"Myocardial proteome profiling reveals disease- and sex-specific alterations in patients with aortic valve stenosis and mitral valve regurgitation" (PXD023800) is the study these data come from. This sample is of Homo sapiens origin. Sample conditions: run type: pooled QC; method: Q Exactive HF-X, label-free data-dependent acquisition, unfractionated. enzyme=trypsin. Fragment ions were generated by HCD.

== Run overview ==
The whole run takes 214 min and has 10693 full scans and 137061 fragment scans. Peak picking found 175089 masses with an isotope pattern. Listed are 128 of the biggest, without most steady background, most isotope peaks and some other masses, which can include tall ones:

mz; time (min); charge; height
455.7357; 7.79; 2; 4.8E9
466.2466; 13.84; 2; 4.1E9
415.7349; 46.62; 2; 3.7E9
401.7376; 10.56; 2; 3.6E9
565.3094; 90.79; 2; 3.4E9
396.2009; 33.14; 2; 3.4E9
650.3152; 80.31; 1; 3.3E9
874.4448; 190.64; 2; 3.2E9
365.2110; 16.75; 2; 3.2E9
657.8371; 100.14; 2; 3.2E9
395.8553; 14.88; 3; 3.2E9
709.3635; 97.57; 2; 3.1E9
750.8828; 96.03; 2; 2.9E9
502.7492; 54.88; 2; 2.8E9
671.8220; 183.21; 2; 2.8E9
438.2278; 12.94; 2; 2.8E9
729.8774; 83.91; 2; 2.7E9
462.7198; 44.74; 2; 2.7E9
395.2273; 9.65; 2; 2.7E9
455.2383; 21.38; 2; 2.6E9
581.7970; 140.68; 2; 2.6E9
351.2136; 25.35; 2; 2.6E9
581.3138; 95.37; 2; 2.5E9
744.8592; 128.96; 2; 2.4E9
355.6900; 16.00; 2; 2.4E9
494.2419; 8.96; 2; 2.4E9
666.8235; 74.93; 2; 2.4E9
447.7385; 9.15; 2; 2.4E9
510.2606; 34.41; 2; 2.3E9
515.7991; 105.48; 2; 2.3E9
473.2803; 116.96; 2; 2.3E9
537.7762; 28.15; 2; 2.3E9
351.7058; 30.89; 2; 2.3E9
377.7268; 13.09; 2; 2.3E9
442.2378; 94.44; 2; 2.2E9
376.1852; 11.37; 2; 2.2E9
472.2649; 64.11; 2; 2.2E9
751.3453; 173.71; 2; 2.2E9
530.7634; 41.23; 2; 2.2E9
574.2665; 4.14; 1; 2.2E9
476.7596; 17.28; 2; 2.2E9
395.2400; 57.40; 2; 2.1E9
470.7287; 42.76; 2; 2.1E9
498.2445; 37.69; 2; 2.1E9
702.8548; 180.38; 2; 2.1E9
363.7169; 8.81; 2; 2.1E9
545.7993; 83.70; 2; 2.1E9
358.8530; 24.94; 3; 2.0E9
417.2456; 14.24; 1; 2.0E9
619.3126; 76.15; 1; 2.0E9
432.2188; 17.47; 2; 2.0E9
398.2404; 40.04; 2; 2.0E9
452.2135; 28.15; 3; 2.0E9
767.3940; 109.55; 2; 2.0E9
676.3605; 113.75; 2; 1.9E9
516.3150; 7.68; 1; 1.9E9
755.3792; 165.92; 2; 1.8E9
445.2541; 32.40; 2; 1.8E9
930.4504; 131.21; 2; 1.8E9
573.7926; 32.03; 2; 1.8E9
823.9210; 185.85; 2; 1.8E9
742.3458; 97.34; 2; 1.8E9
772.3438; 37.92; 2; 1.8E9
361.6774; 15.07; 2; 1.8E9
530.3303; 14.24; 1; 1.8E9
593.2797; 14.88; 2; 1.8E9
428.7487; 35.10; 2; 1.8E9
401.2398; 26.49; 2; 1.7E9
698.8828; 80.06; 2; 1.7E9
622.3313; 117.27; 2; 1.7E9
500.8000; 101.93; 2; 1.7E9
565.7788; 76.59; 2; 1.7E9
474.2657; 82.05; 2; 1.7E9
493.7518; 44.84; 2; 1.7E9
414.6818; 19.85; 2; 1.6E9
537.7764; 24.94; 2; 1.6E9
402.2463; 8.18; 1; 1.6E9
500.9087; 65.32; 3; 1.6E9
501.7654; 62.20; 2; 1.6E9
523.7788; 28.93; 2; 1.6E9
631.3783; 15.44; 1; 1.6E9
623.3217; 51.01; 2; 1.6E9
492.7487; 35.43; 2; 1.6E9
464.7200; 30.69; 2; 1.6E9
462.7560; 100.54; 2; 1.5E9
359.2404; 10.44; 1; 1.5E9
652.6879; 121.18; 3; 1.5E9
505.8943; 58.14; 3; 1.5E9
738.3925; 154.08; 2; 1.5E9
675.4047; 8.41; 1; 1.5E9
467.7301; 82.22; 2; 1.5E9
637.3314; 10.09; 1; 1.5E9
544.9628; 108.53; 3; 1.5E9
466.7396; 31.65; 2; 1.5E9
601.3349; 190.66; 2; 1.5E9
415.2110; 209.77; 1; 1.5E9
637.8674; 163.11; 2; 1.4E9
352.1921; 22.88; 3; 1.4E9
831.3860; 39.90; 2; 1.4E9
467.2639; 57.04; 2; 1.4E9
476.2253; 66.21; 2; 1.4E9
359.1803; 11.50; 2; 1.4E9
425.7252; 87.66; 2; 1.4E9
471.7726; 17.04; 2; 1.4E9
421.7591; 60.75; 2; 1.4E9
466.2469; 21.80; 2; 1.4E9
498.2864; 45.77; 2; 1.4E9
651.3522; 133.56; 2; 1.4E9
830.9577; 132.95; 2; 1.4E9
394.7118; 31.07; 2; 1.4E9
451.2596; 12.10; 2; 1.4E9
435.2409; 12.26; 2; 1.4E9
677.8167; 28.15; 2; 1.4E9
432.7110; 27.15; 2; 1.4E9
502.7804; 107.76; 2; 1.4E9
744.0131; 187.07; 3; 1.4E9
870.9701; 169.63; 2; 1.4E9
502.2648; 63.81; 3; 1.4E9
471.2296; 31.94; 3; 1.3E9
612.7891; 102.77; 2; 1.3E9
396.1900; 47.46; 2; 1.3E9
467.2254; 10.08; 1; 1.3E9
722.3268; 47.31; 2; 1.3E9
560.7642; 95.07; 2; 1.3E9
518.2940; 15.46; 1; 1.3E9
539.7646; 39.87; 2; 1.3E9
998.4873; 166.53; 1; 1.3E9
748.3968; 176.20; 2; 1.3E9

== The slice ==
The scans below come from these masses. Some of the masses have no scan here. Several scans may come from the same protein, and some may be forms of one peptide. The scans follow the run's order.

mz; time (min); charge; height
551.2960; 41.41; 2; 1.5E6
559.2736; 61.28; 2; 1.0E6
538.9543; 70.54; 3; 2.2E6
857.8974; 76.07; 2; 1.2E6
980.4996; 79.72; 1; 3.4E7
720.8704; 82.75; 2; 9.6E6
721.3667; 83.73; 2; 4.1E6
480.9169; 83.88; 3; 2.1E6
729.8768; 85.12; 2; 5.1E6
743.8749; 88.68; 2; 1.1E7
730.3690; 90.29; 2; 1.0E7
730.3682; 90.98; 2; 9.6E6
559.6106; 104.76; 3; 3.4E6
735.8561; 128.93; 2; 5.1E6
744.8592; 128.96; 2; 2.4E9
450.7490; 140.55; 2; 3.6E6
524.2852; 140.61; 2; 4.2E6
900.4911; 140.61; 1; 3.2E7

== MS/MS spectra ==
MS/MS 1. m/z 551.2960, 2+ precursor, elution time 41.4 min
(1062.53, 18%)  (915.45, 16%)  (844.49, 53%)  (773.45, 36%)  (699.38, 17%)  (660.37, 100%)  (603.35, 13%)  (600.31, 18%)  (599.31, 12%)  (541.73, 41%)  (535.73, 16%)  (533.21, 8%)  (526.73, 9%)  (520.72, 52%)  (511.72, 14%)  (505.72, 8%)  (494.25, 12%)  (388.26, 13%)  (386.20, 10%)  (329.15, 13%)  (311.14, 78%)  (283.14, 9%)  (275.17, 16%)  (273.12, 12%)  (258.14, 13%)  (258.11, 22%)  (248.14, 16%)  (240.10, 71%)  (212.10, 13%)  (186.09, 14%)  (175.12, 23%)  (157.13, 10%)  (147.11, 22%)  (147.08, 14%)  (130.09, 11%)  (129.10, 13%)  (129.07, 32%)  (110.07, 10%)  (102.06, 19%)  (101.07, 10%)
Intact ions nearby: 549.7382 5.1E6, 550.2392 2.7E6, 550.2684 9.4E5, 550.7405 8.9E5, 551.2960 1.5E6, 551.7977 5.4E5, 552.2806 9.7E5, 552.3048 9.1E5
Plausible peptides:
1. EQALGSQLQK (prob. 90%)
Source protein: Myosin-7 (MYH7, P12883)
Matched peaks: 101.07 immonium Q | 102.06 a1 | 129.10 y1-H2O | 130.09 y1-NH3 | 147.11 y1 | 240.10 b2-H2O | 258.11 b2 | 258.14 y2-NH3 | 273.12 internal GSQ | 275.17 y2 | 311.14 b3-H2O | 329.15 b3 | 386.20 internal LGSQ | 388.26 y3 | 603.35 y5 | 660.37 y6 | 773.45 y7 | 844.49 y8

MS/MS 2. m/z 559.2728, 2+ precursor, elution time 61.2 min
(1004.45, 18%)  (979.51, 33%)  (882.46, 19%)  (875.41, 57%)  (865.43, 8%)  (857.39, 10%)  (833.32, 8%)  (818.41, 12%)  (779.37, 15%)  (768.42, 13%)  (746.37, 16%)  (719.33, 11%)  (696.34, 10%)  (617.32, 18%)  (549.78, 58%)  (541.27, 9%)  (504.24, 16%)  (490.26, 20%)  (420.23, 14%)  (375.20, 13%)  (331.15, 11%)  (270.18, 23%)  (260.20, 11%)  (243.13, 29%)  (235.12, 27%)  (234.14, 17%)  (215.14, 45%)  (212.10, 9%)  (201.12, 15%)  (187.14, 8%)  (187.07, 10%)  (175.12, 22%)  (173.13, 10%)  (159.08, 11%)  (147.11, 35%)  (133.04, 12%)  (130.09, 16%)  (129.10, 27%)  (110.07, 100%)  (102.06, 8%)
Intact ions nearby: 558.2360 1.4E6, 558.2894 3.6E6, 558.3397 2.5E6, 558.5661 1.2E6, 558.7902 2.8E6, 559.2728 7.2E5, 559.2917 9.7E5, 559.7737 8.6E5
Plausible peptides:
1. LEEELEAER (prob. 50%)
2. LEEEIEAER (prob. 50%)
The I/L forms fit the peaks equally well.
Source protein: Myosin-7 (MYH7, P12883) (or a close relative)
Matched peaks (first sequence): 102.06 immonium E | 175.12 y1 | 215.14 a2 | 243.13 b2 | 375.20 y3 | 504.24 y4 | 617.32 y5 | 746.37 y6 | 857.39 y7-H2O | 875.41 y7 | 1004.45 y8

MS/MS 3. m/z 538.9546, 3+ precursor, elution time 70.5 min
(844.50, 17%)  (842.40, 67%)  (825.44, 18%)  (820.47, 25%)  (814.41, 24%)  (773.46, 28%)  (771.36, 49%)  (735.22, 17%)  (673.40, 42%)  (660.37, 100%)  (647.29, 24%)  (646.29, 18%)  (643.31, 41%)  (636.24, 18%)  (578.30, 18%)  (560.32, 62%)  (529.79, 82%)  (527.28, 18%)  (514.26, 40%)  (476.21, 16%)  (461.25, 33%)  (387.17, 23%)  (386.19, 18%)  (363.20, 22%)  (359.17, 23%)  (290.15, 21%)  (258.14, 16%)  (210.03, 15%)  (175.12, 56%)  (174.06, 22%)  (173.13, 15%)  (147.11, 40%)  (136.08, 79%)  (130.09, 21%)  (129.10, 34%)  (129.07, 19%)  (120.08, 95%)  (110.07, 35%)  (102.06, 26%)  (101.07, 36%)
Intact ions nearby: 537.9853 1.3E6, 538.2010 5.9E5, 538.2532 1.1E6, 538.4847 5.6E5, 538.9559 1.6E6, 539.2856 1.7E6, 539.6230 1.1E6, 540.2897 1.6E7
Against scan 1, the neutral mass is about 513.26 Da heavier. Shared peaks include that scan's y1, y6, y7 and y8. Shifted by that mass: that scan's b2 to 771.36 (b6 here), b3 to 842.40 (b7 here).
Plausible peptides:
1. RIEDEQALGSQLQK (prob. 90%)
Source protein: Myosin-7 (MYH7, P12883)
Matched peaks: 101.07 immonium Q | 102.06 immonium E | 129.10 y1-H2O | 130.09 y1-NH3 | 147.11 y1 | 258.14 y2-NH3 | 386.19 b6 2+ | 514.26 b4 | 643.31 b5 | 660.37 y6 | 771.36 b6 | 773.46 y7 | 814.41 a7 | 842.40 b7 | 844.50 y8

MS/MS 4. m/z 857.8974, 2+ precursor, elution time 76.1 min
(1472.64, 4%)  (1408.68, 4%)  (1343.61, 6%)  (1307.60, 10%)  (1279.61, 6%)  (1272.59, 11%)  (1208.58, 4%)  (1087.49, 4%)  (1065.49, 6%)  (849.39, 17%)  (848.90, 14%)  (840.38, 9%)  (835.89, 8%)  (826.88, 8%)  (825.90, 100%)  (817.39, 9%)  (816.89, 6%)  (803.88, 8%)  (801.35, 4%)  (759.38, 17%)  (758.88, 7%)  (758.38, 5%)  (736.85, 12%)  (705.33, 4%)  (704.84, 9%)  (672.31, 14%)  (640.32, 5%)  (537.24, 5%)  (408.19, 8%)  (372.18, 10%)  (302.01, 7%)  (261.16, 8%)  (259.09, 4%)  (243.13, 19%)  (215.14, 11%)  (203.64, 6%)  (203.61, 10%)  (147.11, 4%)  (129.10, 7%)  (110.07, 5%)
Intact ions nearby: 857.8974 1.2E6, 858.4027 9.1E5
Plausible peptides: no reliable match

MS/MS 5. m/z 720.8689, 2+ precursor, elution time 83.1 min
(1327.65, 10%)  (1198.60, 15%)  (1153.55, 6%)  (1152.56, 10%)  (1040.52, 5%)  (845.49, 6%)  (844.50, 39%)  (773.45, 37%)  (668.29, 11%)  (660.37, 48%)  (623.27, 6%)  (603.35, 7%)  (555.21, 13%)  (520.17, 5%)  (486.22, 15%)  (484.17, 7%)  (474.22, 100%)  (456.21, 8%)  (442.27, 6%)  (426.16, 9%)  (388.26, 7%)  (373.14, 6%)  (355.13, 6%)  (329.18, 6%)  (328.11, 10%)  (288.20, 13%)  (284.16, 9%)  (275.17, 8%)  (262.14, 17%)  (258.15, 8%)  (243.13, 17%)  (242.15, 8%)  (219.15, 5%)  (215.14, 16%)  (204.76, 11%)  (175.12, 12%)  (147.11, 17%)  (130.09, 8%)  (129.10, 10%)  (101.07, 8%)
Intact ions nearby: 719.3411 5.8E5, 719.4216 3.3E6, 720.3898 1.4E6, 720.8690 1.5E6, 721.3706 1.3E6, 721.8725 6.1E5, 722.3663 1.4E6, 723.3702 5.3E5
Relative to scan 3, this peptide measures about 174.12 Da lighter. Shared peaks include that scan's y1, y6, y7 and y8. Shifted by that mass: scan 3's b7 to 668.29 (b6 here).
Plausible peptides:
1. IED(-18.01)EQALGSQLQK (prob. 60%)
2. IEDE(-18.01)QALGSQLQK (prob. 25%)
The site of the modification is ambiguous.
Source protein: Myosin-7 (MYH7, P12883)
Matched peaks (first sequence): 101.07 immonium Q | 129.10 y1-H2O | 130.09 y1-NH3 | 147.11 y1 | 215.14 a2 | 242.15 internal QL | 243.13 b2 | 258.15 y2-NH3 | 275.17 y2 | 329.18 internal SQL | 355.13 internal D(-18.01)EQ | 388.26 y3 | 426.16 internal D(-18.01)EQA | 484.17 internal ED(-18.01)EQ | 603.35 y5 | 660.37 y6 | 668.29 b6 | 773.45 y7 | 844.50 y8 | 1198.60 y11 | 1327.65 y12

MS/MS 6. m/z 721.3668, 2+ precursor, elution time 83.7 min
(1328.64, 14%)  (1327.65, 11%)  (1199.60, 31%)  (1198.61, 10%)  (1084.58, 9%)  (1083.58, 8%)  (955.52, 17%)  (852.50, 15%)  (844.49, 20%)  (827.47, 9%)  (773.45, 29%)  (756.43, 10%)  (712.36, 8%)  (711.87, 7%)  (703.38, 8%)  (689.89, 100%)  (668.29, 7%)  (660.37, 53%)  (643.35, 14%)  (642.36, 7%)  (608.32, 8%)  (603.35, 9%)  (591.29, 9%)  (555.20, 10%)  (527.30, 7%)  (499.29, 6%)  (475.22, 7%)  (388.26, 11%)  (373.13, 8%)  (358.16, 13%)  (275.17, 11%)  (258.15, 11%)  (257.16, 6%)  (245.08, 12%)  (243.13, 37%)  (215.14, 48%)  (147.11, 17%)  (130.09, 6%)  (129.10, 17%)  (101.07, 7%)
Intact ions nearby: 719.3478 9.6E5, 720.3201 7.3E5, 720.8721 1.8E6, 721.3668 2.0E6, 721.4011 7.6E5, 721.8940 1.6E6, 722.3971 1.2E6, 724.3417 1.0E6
Compared with scan 3, the neutral mass is about 173.12 Da lighter. Recurring here: scan 3's y1, y6, y7 and y8.
Plausible peptides:
1. IEDEQ(-17.03)ALGSQLQK (prob. 75%)
Source protein: Myosin-7 (MYH7, P12883), if the peptide is right
Matched peaks: 101.07 immonium Q | 129.10 y1-H2O | 130.09 y1-NH3 | 147.11 y1 | 215.14 a2 | 243.13 b2 | 245.08 internal ED | 257.16 y2-H2O | 258.15 y2-NH3 | 275.17 y2 | 358.16 b3 | 388.26 y3 | 499.29 y4-NH3 | 591.29 y11-H2O 2+ | 603.35 y5 | 642.36 y6-H2O | 643.35 y6-NH3 | 660.37 y6 | 712.36 precursor-H2O 2+ | 756.43 y7-NH3 | 773.45 y7 | 827.47 y8-NH3 | 844.49 y8 | 955.52 y9 | 1084.58 y10 | 1199.60 y11 | 1328.64 y12

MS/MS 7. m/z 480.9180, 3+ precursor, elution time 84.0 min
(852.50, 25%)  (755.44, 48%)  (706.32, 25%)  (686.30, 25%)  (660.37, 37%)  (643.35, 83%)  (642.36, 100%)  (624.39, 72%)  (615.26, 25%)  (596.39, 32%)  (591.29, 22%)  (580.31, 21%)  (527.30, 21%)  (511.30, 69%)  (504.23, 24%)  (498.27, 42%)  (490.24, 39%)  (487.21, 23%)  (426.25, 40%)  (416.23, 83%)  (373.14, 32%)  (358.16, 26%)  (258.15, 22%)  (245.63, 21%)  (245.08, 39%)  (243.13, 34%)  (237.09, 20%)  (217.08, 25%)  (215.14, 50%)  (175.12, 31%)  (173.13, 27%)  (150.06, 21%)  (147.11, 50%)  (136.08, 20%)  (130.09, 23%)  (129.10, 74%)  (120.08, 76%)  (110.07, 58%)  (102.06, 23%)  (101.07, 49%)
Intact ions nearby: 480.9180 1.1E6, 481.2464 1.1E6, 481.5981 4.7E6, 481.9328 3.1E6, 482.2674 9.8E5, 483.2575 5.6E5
Plausible peptides:
1. IEDEQALGS(-18.01)QLQK (prob. 80%)
Source protein: Myosin-7 (MYH7, P12883), if the peptide is right
Matched peaks: 101.07 immonium Q | 102.06 immonium E | 129.10 y1-H2O | 130.09 y1-NH3 | 147.11 y1 | 215.14 a2 | 243.13 b2 | 258.15 y2-NH3 | 358.16 b3 | 373.14 internal DEQ | 487.21 b4 | 591.29 y11-NH3 2+ | 615.26 b5 | 642.36 y6 | 686.30 b6 | 755.44 y7

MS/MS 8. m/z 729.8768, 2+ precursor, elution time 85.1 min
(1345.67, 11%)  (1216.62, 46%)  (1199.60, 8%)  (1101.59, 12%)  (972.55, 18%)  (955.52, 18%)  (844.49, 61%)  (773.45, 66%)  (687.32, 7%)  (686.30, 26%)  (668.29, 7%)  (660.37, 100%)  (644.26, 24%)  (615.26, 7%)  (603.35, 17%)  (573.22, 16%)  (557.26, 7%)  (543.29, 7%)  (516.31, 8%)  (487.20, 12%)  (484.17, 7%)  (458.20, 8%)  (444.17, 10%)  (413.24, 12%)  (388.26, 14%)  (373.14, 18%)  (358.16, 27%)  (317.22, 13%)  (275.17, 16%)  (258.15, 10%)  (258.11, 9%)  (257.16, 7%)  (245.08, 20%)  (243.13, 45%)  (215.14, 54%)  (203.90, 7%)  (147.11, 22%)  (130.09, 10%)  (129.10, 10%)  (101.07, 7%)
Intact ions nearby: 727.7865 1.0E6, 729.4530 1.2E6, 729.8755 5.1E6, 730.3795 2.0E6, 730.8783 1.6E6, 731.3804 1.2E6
Relative to scan 3, this peptide measures about 156.10 Da lighter. The peaks in common include that scan's y1, y6, y7 and y8. Shifted by that mass: scan 3's b4 to 358.16 (b3 here), b5 to 487.20 (b4 here), b6 to 615.26 (b5 here), b7 to 686.30 (b6 here).
Plausible peptides:
1. IEDEQALGSQLQK (prob. 99%)
Source protein: Myosin-7 (MYH7, P12883)
Matched peaks: 101.07 immonium Q | 129.10 y1-H2O | 130.09 y1-NH3 | 147.11 y1 | 215.14 a2 | 243.13 b2 | 245.08 internal ED | 257.16 y2-H2O | 258.11 internal EQ | 258.15 y2-NH3 | 275.17 y2 | 358.16 b3 | 373.14 internal DEQ | 388.26 y3 | 444.17 internal DEQA | 487.20 b4 | 516.31 y4 | 603.35 y5 | 615.26 b5 | 660.37 y6 | 668.29 b6-H2O | 686.30 b6 | 773.45 y7 | 844.49 y8 | 955.52 y9-NH3 | 972.55 y9 | 1101.59 y10 | 1199.60 y11-NH3 | 1216.62 y11 | 1345.67 y12

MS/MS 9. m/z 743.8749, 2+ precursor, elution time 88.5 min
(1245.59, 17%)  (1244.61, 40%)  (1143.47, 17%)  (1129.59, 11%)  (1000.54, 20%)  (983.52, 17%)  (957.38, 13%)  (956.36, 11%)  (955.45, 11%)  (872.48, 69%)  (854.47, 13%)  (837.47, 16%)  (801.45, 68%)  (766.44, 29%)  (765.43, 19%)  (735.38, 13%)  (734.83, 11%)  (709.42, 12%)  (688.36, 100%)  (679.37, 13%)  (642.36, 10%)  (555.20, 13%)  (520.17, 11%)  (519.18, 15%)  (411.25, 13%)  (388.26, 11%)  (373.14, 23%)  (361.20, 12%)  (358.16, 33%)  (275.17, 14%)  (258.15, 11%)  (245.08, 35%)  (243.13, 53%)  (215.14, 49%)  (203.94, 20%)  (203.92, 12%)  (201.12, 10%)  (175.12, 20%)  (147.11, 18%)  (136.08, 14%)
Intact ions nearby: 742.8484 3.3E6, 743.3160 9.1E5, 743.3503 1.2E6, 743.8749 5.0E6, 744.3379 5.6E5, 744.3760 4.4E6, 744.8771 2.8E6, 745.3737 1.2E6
Against scan 8, this peptide measures about 28.00 Da heavier. Shared peaks include that scan's b2, b3, y1, y2 and y3. Moved by the same mass: that scan's y6 to 688.36, y7 to 801.45, y8 to 872.48, y9 to 1000.54, y10 to 1129.59.
Plausible peptides:
1. IEDEQALGS(+27.99)QLQK (prob. 85%)
Source protein: Myosin-7 (MYH7, P12883)
Matched peaks: 147.11 y1 | 215.14 a2 | 243.13 b2 | 245.08 internal ED | 258.15 y2-NH3 | 275.17 y2 | 358.16 b3 | 373.14 internal DEQ | 388.26 y3 | 688.36 y6 | 801.45 y7 | 854.47 y8-H2O | 872.48 y8 | 983.52 y9-NH3 | 1000.54 y9 | 1129.59 y10 | 1244.61 y11

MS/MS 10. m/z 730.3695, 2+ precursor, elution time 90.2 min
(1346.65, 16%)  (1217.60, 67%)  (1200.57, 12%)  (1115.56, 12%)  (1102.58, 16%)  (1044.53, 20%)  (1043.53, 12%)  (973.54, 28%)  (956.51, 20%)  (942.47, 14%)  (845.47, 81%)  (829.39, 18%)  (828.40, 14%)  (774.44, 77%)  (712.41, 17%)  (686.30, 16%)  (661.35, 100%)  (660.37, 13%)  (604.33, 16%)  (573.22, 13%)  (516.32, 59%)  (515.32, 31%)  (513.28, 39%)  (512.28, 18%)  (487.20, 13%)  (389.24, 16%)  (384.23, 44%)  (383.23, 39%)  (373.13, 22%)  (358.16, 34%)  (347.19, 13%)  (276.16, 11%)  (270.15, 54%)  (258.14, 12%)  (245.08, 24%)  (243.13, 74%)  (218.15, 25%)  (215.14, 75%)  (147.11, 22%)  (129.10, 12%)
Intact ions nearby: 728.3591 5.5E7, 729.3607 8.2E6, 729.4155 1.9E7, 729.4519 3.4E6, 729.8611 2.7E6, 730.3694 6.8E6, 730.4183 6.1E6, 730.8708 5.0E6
Relative to scan 8, this peptide measures about 0.99 Da heavier. The peaks in common include scan 8's b2, b3, b4, b6 and y1. Moved by the same mass: that scan's y2 to 276.16, y3 to 389.24, y5 to 604.33, y6 to 661.35, y7 to 774.44.
Plausible peptides:
1. IEDEQALGSQLQ(+0.98)K (prob. 99%)
Source protein: Myosin-7 (MYH7, P12883)
Matched peaks: 129.10 y1-H2O | 147.11 y1 | 215.14 a2 | 243.13 b2 | 245.08 internal ED | 258.14 y2-H2O | 276.16 y2 | 358.16 b3 | 373.13 internal DEQ | 389.24 y3 | 487.20 b4 | 604.33 y5 | 661.35 y6 | 686.30 b6 | 774.44 y7 | 845.47 y8 | 956.51 y9-NH3 | 973.54 y9 | 1102.58 y10 | 1200.57 y11-NH3 | 1217.60 y11 | 1346.65 y12

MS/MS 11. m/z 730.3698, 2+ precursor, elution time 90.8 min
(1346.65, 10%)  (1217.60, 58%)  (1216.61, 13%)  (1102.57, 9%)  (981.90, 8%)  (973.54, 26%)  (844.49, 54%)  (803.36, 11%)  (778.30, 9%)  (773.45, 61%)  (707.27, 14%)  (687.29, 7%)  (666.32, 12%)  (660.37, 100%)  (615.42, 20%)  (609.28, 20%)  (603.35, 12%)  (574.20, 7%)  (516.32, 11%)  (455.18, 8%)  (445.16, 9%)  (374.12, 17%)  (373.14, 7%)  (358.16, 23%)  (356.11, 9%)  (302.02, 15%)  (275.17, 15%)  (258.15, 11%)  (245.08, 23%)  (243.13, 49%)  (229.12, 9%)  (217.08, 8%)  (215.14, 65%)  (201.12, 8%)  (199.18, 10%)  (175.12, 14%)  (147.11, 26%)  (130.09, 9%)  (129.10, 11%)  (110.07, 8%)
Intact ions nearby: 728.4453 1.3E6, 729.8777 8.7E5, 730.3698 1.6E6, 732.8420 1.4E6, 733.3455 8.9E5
The same precursor as scan 10. A modification may sit on another residue here, which would move the fragments between the two sites. Recurring here: scan 10's b2, b3, y1, y9, y10, y11 and y12.
Plausible peptides:
1. IEDEQ(+0.98)ALGSQLQK (prob. 99%)
Source protein: Myosin-7 (MYH7, P12883)
Matched peaks: 129.10 y1-H2O | 130.09 y1-NH3 | 147.11 y1 | 215.14 a2 | 217.08 internal ED-CO | 243.13 b2 | 245.08 internal ED | 258.15 y2-NH3 | 275.17 y2 | 356.11 internal EDE-H2O | 358.16 b3 | 374.12 internal EDE | 445.16 internal DEQ(+0.98)A | 516.32 y4 | 603.35 y5 | 660.37 y6 | 687.29 b6 | 773.45 y7 | 844.49 y8 | 973.54 y9 | 1102.57 y10 | 1217.60 y11 | 1346.65 y12

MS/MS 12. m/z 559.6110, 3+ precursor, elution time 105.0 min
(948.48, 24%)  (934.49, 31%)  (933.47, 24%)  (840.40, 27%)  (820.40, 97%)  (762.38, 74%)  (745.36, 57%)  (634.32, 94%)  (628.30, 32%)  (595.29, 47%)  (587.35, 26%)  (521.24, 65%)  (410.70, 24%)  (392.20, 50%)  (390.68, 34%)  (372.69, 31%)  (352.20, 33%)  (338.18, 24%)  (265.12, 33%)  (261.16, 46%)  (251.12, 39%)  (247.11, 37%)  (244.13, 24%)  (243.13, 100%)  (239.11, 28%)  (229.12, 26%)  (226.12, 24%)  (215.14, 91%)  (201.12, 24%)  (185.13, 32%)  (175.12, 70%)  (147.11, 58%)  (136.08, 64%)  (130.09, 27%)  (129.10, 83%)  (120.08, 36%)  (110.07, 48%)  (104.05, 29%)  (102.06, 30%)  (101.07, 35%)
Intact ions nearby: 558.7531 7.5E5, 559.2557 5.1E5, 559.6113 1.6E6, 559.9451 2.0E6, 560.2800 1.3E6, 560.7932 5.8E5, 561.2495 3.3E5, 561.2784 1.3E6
Plausible peptides:
1. LEEAGGATSVQIEMNK (prob. 99%)
Source protein: Myosin-7 (MYH7, P12883) (or a close relative)
Matched peaks: 101.07 immonium Q | 102.06 immonium E | 104.05 immonium M | 129.10 y1-H2O | 130.09 y1-NH3 | 147.11 y1 | 215.14 a2 | 243.13 b2 | 244.13 y2-NH3 | 261.16 y2 | 372.69 y6-H2O 2+ | 392.20 y3 | 521.24 y4 | 628.30 b7 | 634.32 y5 | 745.36 y6-NH3 | 762.38 y6 | 948.48 y8

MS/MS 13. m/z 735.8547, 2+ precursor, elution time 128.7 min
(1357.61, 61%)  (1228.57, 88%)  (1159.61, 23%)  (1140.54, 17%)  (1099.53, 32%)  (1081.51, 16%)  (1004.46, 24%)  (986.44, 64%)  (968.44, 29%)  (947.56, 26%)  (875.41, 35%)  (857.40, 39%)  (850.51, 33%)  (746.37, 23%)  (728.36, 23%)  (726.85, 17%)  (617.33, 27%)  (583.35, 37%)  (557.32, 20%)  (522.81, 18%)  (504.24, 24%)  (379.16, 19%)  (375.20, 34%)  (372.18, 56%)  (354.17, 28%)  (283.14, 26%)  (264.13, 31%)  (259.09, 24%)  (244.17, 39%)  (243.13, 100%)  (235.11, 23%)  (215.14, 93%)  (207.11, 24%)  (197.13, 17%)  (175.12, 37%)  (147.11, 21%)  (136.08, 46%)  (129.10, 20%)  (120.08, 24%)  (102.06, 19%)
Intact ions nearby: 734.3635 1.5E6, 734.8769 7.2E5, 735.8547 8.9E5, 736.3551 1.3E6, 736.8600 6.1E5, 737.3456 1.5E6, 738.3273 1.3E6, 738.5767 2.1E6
Plausible peptides:
1. IEELE(-18.01)EEIEAER (prob. 35%)
2. IEELE(-18.01)EELEAER (prob. 35%)
3. IEELEE(-18.01)EIEAER (prob. 10%)
Source protein: Myosin-7 (MYH7, P12883) (or a close relative)
Matched peaks (first sequence): 102.06 immonium E | 175.12 y1 | 215.14 a2 | 243.13 b2 | 259.09 internal EE | 354.17 b3-H2O | 372.18 b3 | 375.20 y3 | 504.24 y4 | 617.33 y5 | 726.85 precursor-H2O 2+ | 728.36 y6-H2O | 746.37 y6 | 857.40 y7-H2O | 875.41 y7 | 968.44 y8-H2O | 986.44 y8 | 1081.51 y9-H2O | 1099.53 y9 | 1228.57 y10 | 1357.61 y11

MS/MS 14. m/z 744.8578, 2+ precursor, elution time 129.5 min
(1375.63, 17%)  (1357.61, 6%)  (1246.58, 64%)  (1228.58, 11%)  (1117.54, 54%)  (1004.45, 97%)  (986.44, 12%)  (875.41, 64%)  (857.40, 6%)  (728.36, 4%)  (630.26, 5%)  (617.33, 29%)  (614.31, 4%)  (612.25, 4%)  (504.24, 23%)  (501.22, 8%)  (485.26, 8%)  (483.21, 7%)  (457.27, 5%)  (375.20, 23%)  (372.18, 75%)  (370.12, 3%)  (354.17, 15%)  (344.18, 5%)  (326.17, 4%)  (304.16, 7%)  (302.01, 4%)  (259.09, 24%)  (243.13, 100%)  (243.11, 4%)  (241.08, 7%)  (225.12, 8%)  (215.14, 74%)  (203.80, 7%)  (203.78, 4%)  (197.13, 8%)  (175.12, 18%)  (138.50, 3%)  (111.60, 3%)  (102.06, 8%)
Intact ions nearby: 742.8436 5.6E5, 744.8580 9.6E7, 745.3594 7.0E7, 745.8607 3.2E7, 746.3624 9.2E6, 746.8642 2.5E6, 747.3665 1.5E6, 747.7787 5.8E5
Plausible peptides:
1. IEELEEEIEAER (prob. 50%)
2. IEELEEELEAER (prob. 50%)
The I/L forms fit the peaks equally well.
Source protein: Myosin-7 (MYH7, P12883) (or a close relative)
Matched peaks (first sequence): 102.06 immonium E | 175.12 y1 | 215.14 a2 | 225.12 b2-H2O | 241.08 internal EE-H2O | 243.13 b2 | 259.09 internal EE | 304.16 y2 | 344.18 a3 | 354.17 b3-H2O | 372.18 b3 | 375.20 y3 | 457.27 a4 | 485.26 b4 | 501.22 internal EELE | 504.24 y4 | 614.31 b5 | 617.33 y5 | 728.36 y6-H2O | 857.40 y7-H2O | 875.41 y7 | 986.44 y8-H2O | 1004.45 y8 | 1117.54 y9 | 1228.58 y10-H2O | 1246.58 y10 | 1357.61 y11-H2O | 1375.63 y11

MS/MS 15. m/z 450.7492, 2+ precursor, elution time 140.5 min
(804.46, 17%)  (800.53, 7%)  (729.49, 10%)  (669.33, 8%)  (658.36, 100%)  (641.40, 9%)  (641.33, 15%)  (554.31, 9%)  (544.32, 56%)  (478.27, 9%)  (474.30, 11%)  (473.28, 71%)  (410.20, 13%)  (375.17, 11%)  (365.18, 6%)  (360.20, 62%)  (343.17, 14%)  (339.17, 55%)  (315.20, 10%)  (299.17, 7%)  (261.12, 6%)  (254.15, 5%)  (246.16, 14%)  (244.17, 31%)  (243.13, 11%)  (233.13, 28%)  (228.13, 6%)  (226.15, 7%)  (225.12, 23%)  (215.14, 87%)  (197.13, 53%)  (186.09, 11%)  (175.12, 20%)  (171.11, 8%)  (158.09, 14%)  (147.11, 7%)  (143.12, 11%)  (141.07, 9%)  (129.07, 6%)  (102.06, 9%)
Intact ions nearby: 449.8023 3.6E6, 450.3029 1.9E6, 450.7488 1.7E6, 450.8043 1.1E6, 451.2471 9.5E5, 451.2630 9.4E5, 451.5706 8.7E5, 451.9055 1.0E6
Plausible peptides:
1. ELNALNAR (prob. 99%)
Source protein: Myosin-7 (MYH7, P12883)
Matched peaks: 102.06 a1 | 158.09 y1-NH3 | 175.12 y1 | 186.09 internal NA | 215.14 a2 | 225.12 b2-H2O | 228.13 internal LN | 243.13 b2 | 246.16 y2 | 299.17 internal LNA | 339.17 b3-H2O | 343.17 y3-NH3 | 360.20 y3 | 410.20 b4-H2O | 473.28 y4 | 544.32 y5 | 641.33 y6-NH3 | 658.36 y6

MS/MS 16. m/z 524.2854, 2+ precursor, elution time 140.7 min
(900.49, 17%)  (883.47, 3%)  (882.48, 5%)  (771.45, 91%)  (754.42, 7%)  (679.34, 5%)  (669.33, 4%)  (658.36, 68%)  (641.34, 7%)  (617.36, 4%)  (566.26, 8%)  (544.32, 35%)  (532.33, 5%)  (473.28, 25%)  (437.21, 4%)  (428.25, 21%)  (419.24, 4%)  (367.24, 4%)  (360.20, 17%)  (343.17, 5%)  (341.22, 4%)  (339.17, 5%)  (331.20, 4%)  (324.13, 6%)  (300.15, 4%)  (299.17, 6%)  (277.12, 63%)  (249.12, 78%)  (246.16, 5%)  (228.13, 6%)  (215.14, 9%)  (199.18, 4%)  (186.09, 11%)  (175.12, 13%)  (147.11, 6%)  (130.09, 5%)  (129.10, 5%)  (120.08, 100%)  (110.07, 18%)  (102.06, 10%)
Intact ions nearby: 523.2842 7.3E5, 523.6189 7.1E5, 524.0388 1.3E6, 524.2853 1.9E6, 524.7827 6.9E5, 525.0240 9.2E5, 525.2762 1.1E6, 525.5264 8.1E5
Against scan 15, this peptide measures about 147.07 Da heavier. Recurring here: scan 15's y1, y2, y3, y4, y5 and y6.
Plausible peptides:
1. FELNALNAR (prob. 99%)
Source protein: Myosin-7 (MYH7, P12883)
Matched peaks: 102.06 immonium E | 120.08 immonium F | 175.12 y1 | 228.13 internal LN | 246.16 y2 | 249.12 a2 | 277.12 b2 | 299.17 internal LNA | 343.17 y3-NH3 | 360.20 y3 | 473.28 y4 | 544.32 y5 | 641.34 y6-NH3 | 658.36 y6 | 754.42 y7-NH3 | 771.45 y7 | 882.48 y8-H2O | 883.47 y8-NH3 | 900.49 y8

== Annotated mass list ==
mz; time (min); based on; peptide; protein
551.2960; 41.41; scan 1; EQALGSQLQK; MYH7
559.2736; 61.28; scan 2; LEEELEAER (I or L uncertain); MYH7 (or a close relative)
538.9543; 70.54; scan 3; RIEDEQALGSQLQK; MYH7
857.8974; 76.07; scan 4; unassigned; -
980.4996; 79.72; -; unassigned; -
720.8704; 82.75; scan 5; IED(-18.01)EQALGSQLQK (site uncertain); MYH7
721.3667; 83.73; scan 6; IEDEQ(-17.03)ALGSQLQK (uncertain); MYH7, if the peptide is right
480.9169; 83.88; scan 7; IEDEQALGS(-18.01)QLQK (uncertain); MYH7, if the peptide is right
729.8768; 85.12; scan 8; IEDEQALGSQLQK; MYH7
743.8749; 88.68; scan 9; IEDEQALGS(+27.99)QLQK; MYH7
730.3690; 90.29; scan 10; IEDEQALGSQLQ(+0.98)K; MYH7
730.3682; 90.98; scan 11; IEDEQ(+0.98)ALGSQLQK; MYH7
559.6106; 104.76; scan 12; LEEAGGATSVQIEMNK; MYH7 (or a close relative)
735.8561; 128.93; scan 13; IEELE(-18.01)EEIEAER (site uncertain); MYH7 (or a close relative)
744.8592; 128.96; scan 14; IEELEEEIEAER (I or L uncertain); MYH7 (or a close relative)
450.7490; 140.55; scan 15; ELNALNAR; MYH7
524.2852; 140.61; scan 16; FELNALNAR; MYH7
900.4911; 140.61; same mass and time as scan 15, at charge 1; ELNALNAR; MYH7

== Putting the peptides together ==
- Scans 1, 2, 3, 5, 8, 9, 10, 11, 12, 13, 14, 15 and 16: 8 peptides of Myosin-7 (MYH7, P12883). These scans cover residues 1085-1106, 1115-1126 and 1150-1165 of its 1935 residues. 3 of the peptides could also come from a close relative. Scans 6 and 7 may belong here too.